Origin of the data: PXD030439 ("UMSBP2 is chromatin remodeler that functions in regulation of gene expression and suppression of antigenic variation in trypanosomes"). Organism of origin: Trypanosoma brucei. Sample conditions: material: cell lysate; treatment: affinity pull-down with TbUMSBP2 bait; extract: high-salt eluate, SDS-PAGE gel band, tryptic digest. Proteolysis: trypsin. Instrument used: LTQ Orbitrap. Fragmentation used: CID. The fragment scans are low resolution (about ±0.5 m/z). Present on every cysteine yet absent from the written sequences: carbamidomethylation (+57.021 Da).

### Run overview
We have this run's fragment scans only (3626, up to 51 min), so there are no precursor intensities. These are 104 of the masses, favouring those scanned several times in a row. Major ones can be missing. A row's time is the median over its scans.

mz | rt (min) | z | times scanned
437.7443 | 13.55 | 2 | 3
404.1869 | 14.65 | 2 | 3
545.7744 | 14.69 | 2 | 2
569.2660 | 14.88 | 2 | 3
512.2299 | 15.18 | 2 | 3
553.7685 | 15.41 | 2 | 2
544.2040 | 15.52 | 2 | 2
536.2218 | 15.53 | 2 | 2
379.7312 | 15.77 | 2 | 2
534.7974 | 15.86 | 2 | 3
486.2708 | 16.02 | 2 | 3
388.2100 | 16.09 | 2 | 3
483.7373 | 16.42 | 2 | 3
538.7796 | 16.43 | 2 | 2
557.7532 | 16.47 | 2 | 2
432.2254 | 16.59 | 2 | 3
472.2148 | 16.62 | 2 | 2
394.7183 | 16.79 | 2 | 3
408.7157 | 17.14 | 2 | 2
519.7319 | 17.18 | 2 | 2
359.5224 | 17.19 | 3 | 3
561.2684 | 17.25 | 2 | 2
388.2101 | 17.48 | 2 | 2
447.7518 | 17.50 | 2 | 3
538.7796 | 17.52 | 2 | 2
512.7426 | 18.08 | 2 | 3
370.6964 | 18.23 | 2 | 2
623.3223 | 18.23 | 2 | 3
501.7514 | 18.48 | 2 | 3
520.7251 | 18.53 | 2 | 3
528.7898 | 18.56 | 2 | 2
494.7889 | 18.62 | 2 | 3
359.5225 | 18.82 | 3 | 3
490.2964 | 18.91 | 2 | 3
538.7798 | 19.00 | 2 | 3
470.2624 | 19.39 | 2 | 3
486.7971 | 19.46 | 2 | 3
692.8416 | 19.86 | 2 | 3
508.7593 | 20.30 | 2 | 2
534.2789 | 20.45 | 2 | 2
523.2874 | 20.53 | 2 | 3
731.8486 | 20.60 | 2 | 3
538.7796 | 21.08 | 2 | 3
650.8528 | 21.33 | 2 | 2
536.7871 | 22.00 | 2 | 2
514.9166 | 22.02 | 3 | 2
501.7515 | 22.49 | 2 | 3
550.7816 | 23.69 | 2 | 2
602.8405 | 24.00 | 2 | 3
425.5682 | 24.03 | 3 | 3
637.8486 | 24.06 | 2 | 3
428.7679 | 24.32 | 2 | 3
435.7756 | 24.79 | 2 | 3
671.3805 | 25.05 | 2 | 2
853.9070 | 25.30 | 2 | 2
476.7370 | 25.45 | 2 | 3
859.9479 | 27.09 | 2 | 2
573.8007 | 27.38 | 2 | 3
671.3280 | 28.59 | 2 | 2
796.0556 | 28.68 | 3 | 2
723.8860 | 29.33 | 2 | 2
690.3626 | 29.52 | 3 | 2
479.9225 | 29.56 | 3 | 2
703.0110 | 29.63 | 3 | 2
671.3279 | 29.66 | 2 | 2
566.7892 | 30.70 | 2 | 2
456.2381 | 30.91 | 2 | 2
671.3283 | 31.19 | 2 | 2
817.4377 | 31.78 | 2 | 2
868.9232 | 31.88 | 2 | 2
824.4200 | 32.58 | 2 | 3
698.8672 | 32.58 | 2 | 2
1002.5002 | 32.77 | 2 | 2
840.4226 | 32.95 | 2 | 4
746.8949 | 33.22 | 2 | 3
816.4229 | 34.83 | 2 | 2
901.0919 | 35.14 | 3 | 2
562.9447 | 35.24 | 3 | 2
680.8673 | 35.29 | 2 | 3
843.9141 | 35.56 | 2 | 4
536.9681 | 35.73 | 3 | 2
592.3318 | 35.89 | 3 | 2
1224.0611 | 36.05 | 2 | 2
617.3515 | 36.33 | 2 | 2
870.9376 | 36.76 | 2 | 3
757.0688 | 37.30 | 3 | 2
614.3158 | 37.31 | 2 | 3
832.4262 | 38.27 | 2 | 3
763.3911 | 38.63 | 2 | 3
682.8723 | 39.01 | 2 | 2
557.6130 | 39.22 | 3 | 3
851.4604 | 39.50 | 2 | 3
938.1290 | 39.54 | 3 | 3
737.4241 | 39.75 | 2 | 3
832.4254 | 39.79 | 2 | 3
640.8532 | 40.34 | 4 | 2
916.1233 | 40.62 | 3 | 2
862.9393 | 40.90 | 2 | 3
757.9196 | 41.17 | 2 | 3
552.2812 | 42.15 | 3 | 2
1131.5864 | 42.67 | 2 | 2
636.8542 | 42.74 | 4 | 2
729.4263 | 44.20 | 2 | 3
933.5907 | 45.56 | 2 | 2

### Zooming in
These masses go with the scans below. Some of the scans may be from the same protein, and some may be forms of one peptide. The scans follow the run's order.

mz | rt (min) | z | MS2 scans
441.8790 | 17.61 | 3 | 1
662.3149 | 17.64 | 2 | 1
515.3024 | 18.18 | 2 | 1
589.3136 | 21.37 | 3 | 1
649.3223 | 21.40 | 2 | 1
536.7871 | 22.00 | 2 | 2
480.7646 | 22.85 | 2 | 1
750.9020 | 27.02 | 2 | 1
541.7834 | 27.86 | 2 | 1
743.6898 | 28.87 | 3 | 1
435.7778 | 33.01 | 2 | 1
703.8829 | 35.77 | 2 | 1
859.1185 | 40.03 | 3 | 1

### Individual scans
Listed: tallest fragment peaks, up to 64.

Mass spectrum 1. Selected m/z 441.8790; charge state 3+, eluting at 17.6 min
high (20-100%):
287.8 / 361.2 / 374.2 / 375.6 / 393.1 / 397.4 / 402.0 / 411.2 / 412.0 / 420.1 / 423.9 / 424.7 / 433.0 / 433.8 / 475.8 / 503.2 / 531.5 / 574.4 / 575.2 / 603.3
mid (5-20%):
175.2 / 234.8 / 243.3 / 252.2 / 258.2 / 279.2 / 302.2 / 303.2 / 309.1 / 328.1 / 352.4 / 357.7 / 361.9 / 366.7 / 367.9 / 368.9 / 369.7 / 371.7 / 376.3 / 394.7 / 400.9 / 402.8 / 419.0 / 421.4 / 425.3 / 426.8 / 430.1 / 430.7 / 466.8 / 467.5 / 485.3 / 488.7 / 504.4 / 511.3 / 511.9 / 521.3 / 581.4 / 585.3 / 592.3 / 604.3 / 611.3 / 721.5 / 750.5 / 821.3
Peptide: TKDEEFAEAQR, 99%
Peak labels:
y1+: 175.2
y5++: 287.8
b5++: 302.2
y2+: 303.2
y6++: 361.2
y3+: 374.2
b6++: 375.6
b7++: 411.2
b8++: 475.8
y4-H2O+: 485.3
y4+: 503.2
y4+ 13C: 504.4
b9++: 511.3
y5+: 574.4
b5-H2O+: 585.3
b5+: 603.3
b5+ 13C: 604.3
y6+: 721.5
b6+: 750.5
b7+: 821.3

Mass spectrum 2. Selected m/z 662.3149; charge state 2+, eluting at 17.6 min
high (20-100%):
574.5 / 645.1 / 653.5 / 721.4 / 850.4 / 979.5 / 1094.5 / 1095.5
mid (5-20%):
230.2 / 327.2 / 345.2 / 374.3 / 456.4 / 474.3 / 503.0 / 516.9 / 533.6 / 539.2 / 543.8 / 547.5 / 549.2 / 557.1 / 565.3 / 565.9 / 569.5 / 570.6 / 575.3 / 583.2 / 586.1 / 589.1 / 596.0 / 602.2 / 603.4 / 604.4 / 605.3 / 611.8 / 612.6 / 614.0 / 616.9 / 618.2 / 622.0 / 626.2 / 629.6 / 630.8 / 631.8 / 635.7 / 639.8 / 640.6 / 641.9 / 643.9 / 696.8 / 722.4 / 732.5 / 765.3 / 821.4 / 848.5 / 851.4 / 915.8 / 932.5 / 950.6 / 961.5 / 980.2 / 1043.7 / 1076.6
The same neutral mass as scan 1, in a different charge state and at about the same time. The peaks in common include scan 1's b5+, b7+, y3+, y5+ and y6+.
Peptide: TKDEEFAEAQR, 99%
Peak labels:
b2+: 230.2
b3-H2O+: 327.2
b3+: 345.2
y3+: 374.3
b4-H2O+: 456.4
b4+: 474.3
y5+: 574.5
b5+: 603.4
b5+ 13C: 604.4
y10++: 611.8
parent-H2O++: 653.5
y6+: 721.4
y6+ 13C: 722.4
b7+: 821.4
y7+: 850.4
y7+ 13C: 851.4
b8-H2O+: 932.5
b8+: 950.6
y8-H2O+: 961.5
y8+: 979.5
y9-H2O+: 1076.6
y9+: 1094.5
y9+ 13C: 1095.5

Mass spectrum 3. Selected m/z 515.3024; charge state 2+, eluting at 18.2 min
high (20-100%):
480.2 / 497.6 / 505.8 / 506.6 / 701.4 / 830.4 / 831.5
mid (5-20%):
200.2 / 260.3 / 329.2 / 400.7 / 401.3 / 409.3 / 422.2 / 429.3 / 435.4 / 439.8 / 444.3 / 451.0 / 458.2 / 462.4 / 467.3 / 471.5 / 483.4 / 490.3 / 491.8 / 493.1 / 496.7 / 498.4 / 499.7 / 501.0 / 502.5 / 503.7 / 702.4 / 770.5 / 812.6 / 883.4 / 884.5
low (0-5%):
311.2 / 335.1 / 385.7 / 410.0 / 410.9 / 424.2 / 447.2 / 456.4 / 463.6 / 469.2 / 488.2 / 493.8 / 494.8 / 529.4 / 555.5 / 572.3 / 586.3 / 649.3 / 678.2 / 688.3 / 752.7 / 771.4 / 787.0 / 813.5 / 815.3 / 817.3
Peptide: AKEEQALLK, 99%
Peak labels:
b2+: 200.2
y2+: 260.3
b3-H2O+: 311.2
b3+: 329.2
y4+: 444.3
b4+: 458.2
parent-H2O++: 505.8
y5+: 572.3
b5+: 586.3
y6+: 701.4
y6+ 13C: 702.4
b7+: 770.5
b7+ 13C: 771.4
y7+: 830.4
y7+ 13C: 831.5
b8+: 883.4

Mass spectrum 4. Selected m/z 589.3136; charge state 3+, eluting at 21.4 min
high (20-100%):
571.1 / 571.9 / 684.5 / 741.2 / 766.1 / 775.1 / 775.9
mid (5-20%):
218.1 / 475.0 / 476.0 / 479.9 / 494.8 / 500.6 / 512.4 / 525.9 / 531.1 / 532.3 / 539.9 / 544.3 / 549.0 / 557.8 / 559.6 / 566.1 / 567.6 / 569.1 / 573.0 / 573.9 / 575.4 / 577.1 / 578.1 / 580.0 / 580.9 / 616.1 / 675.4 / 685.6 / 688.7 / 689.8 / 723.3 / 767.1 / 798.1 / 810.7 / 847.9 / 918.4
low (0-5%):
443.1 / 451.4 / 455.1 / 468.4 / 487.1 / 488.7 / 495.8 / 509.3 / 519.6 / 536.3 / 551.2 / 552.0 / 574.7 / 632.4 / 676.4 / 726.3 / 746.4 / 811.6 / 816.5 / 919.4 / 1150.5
Peptide: ATLLHREEQLNAGDAK, 99%
Peak labels:
y2+: 218.1
b9-H2O++: 531.1
y14+++: 532.3
b5+: 536.3
b9++: 539.9
y15+++: 566.1
y6+: 575.4
y11++: 616.1
b6-NH3+ or y12-H2O++: 675.4
y12++: 684.5
b12++ or y7+: 688.7
y13++: 741.2
b14-H2O++: 766.1
b14++: 775.1
b15++: 810.7
y8+: 816.5

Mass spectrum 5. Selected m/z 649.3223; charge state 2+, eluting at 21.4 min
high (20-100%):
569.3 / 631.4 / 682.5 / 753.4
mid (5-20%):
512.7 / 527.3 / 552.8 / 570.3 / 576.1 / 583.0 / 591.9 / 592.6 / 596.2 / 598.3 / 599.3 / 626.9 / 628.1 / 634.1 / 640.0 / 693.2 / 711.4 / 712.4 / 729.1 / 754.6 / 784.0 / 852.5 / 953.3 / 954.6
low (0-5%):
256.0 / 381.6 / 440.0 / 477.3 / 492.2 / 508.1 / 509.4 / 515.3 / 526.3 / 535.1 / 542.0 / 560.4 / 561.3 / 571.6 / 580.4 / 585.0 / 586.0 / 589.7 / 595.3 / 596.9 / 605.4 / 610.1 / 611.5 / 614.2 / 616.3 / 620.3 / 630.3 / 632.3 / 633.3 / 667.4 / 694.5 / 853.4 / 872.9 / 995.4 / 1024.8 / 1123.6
Peptide: DGTATVAIPHCR, 99%
Peak labels:
b3-H2O+: 256.0
b6-H2O+: 527.3
y4+: 569.3
y4+ 13C: 570.3
y11++: 591.9
b7-H2O+: 598.3
b7+: 616.3
y5+: 682.5
b8-H2O+: 711.4
b8-H2O+ 13C: 712.4
y6+: 753.4
y7+: 852.5
y7+ 13C: 853.4
b11+: 1123.6

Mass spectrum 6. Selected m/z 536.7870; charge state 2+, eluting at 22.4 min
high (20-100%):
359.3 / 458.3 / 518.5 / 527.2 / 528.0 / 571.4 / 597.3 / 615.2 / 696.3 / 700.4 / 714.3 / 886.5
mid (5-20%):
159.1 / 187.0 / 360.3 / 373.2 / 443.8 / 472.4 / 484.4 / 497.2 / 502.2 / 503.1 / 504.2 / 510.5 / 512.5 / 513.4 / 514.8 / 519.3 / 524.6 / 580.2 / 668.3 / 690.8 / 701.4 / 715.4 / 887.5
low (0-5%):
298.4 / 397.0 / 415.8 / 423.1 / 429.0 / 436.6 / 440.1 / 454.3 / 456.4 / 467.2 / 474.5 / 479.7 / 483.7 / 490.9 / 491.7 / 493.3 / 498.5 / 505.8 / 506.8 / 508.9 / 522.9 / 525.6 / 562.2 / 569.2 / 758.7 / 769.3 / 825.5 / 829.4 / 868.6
Peptide: SVGEEIVPSR, 99%
Peak labels:
a2+: 159.1
y3+: 359.3
y3+ 13C: 360.3
b4+: 373.2
y4+: 458.3
y9++: 493.3
b5+: 502.2
y5+: 571.4
b6-H2O+: 597.3
b6+: 615.2
b7-H2O+: 696.3
y6+: 700.4
y6+ 13C: 701.4
b7+: 714.3
b7+ 13C: 715.4
y7+: 829.4
y8+: 886.5
y8+ 13C: 887.5

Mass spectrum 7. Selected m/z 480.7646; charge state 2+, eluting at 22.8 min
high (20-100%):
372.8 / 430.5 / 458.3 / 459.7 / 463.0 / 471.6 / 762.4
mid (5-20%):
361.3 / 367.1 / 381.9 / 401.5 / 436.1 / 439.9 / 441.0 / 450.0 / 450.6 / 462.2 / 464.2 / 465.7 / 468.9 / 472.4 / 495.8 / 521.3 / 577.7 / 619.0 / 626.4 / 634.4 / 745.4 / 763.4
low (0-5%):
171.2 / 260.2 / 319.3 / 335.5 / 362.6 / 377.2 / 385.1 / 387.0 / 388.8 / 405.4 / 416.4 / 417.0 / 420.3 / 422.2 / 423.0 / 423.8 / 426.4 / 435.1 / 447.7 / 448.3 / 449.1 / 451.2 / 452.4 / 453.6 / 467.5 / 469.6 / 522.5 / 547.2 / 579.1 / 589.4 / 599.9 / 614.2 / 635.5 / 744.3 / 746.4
Peptide: TPQLCTLK, 99%
Peak labels:
a2+: 171.2
y2+: 260.2
y3+: 361.3
y6-H2O++: 372.8
y6++: 381.9
b4-H2O+: 422.2
y7++: 430.5
parent-H2O++: 471.6
y4+: 521.3
y4+ 13C: 522.5
y5+: 634.4
y5+ 13C: 635.5
y6-NH3+: 745.4
y6+: 762.4
y6+ 13C: 763.4

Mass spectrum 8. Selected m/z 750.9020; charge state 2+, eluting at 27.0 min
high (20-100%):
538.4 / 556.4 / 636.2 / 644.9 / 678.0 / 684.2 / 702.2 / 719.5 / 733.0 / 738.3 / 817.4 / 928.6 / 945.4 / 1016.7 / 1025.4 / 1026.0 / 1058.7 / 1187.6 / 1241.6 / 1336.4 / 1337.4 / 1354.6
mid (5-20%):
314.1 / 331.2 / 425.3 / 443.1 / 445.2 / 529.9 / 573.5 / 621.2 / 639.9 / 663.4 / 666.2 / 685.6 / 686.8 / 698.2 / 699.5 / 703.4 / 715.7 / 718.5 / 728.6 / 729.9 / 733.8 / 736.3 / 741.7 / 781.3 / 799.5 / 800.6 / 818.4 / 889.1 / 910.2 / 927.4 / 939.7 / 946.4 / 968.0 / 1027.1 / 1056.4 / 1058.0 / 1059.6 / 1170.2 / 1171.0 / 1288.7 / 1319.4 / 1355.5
Peptide: VLTELQDEQNAIK, 99%
Peak labels:
y3+: 331.2
b4-H2O+: 425.3
b4+: 443.1
y4+: 445.2
y9++: 529.9
b5-H2O+: 538.4
b5+: 556.4
y5+: 573.5
y11++: 644.9
b6+: 684.2
y6+: 702.2
y6+ 13C: 703.4
b7+: 799.5
b7+ 13C: 800.6
y7+: 817.4
y7+ 13C: 818.4
b8+: 928.6
y8+: 945.4
y8+ 13C: 946.4
b9+: 1056.4
y9+: 1058.7
y9+ 13C: 1059.6
y10+: 1187.6
b11+: 1241.6
y11+: 1288.7
b12+: 1354.6
b12+ 13C: 1355.5

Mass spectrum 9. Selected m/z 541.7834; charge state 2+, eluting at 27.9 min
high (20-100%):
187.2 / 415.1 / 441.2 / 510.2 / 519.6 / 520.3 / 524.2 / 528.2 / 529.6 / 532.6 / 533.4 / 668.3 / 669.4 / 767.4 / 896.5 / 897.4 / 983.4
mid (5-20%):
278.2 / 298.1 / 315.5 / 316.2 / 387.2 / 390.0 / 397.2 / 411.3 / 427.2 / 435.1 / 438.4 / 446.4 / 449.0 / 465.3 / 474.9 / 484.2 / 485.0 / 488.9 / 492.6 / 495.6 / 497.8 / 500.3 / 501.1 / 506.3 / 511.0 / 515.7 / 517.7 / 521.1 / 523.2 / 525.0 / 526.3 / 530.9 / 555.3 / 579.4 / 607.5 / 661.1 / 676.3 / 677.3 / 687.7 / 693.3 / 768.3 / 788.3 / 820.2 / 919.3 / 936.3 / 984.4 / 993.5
Peptide: VSEVLNYMK, 99%
Peak labels:
b2+: 187.2
y2+: 278.2
b3-H2O+: 298.1
b3+: 316.2
b4-H2O+: 397.2
b4+: 415.1
y3+: 441.2
y7++: 449.0
a5+: 500.3
b5-H2O+: 510.2
b5+: 528.2
parent-H2O++: 532.6
y4+: 555.3
y5+: 668.3
y5+ 13C: 669.4
y6+: 767.4
y6+ 13C: 768.3
b7-NH3+: 788.3
y7+: 896.5
y7+ 13C: 897.4
b8-NH3+: 919.3
b8+: 936.3
y8+: 983.4
y8+ 13C: 984.4

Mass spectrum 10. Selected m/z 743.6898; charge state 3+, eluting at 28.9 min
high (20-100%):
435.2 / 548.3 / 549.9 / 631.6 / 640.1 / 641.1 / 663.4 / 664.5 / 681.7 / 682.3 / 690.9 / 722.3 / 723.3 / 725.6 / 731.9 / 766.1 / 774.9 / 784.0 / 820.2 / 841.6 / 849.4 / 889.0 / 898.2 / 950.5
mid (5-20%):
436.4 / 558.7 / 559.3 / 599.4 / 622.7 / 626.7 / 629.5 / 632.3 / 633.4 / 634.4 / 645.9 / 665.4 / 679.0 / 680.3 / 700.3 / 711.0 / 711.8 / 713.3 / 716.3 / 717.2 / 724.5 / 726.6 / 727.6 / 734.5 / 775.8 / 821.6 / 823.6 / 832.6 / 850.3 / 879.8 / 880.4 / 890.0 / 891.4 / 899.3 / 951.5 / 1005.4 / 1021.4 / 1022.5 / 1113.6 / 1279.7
Peptide: LYHTDEQQTYTSVDLPYR, 90%
Peak labels:
y3+: 435.2
y3+ 13C: 436.4
y4+: 548.3
b9-H2O++: 549.9
b9++: 558.7
b10++: 640.1
y5+: 663.4
y5+ 13C: 664.5
b11++: 690.9
b12++: 734.5
b13-H2O++: 774.9
b13++: 784.0
b14++: 841.6
y7+: 849.4
y7+ 13C: 850.3
b15-H2O++: 889.0
b15++: 898.2
y8+: 950.5
y8+ 13C: 951.5
y9+: 1113.6
b10+: 1279.7

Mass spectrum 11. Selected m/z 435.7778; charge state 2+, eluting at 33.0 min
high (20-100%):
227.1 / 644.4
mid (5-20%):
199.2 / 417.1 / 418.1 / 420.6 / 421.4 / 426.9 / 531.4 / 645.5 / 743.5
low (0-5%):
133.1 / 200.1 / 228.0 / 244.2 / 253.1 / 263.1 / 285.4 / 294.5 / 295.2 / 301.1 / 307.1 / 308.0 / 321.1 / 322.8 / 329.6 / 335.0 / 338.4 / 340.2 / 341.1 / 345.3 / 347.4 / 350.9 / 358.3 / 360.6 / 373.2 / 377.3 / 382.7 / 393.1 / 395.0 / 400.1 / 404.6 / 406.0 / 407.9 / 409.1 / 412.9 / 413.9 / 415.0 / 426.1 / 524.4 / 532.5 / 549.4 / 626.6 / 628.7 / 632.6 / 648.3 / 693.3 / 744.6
Peptide: LILWTPK, 35% / something unlisted, 65%
Peak labels:
a2+: 199.2
b2+ or y2-NH3+: 227.1
y5++: 322.8
b3+: 340.2
y3+: 345.3
parent-H2O++: 426.9
y4+: 531.4
y4+ 13C: 532.5
y5+: 644.4
y5+ 13C: 645.5

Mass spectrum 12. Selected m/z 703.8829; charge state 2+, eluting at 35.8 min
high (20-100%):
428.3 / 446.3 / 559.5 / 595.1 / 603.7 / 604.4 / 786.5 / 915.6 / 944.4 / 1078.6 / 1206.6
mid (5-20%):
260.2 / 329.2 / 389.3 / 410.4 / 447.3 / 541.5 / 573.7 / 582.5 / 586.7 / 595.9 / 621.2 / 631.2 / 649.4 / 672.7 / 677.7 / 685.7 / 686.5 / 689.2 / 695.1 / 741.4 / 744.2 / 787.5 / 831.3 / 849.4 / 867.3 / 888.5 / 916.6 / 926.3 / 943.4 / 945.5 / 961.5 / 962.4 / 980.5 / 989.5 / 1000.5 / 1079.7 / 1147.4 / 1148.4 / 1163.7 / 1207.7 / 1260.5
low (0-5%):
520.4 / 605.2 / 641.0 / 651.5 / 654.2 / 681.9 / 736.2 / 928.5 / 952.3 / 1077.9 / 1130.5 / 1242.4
Peptide: TVQYENLLGELK, 99%
Peak labels:
y2+: 260.2
b3+: 329.2
y3+: 389.3
y4-H2O+: 428.3
y4+: 446.3
y4+ 13C: 447.3
y5+: 559.5
y10-H2O++: 595.1
y10++: 603.7
b5+: 621.2
parent-H2O++: 695.1
y7+: 786.5
y7+ 13C: 787.5
b7-NH3+: 831.3
y8+: 915.6
y8+ 13C: 916.6
b8-H2O+: 943.4
b8-NH3+: 944.4
b8-NH3+ 13C: 945.5
b8+: 961.5
b9-H2O+: 1000.5
y9+: 1078.6
y9+ 13C: 1079.7
b10-NH3+: 1130.5
y10+: 1206.6
y10+ 13C: 1207.7
b11+: 1260.5

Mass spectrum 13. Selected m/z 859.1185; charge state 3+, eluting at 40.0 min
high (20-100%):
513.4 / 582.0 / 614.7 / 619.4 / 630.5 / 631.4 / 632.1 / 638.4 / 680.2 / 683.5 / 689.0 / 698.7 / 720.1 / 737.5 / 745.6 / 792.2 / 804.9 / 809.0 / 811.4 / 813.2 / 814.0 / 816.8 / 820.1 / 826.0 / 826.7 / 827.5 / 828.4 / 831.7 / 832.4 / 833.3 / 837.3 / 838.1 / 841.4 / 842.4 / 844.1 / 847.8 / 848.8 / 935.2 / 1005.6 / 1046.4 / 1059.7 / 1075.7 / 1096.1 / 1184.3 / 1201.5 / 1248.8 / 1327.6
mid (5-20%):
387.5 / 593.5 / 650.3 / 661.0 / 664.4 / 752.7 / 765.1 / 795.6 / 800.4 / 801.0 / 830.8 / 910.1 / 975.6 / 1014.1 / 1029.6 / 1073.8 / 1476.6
Peptide: ILQSAQAVAQGLFPDGYGPGGYLPR, 90%
Peak labels:
b5+: 513.4
b12-H2O++: 582.0
b13++: 664.4
y13++: 698.7
b8+: 811.4
y16++: 847.8
b21-H2O++: 1005.6
b22++: 1096.1
b24++: 1201.5
y12+: 1248.8
b13+: 1327.6

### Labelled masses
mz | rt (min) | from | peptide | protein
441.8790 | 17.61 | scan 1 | TKDEEFAEAQR | Tb08.26N11.500
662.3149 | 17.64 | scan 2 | TKDEEFAEAQR | Tb08.26N11.500
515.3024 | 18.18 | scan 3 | AKEEQALLK | Tb08.26N11.500
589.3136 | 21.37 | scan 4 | ATLLHREEQLNAGDAK | Tb08.26N11.500
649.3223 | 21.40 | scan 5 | DGTATVAIPHCR | Acid phosphatase, putative (Q38AR1)
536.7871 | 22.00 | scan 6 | SVGEEIVPSR | Acid phosphatase, putative (Q38AR1)
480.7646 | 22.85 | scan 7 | TPQLCTLK | Acid phosphatase, putative (Q38AR1)
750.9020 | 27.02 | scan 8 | VLTELQDEQNAIK | Tb08.26N11.500
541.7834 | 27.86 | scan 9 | VSEVLNYMK | Acid phosphatase, putative (Q38AR1)
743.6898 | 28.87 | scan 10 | LYHTDEQQTYTSVDLPYR | Acid phosphatase, putative (Q38AR1)
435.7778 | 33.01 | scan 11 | LILWTPK (only a guess) | Acid phosphatase, putative (Q38AR1), if the peptide is right
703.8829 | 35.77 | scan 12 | TVQYENLLGELK | Tb08.26N11.500
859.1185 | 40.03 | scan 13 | ILQSAQAVAQGLFPDGYGPGGYLPR | Acid phosphatase, putative (Q38AR1)

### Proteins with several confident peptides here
- Scans 1, 2, 3, 4, 8 and 12: 5 peptides of Uncharacterized protein (Tb08.26N11.500, Q581X9). These scans cover residues 44-52, 161-173, 195-205, 211-222 and 339-354 of its 421 residues.
- Scans 5, 6, 7, 9, 10 and 13: 6 peptides of Acid phosphatase, putative (Tb10.6k15.3720, Q38AR1). These scans cover residues 132-156, 204-212, 271-288, 361-370 and 382-401 of its 435 residues. Scan 11 may belong here too.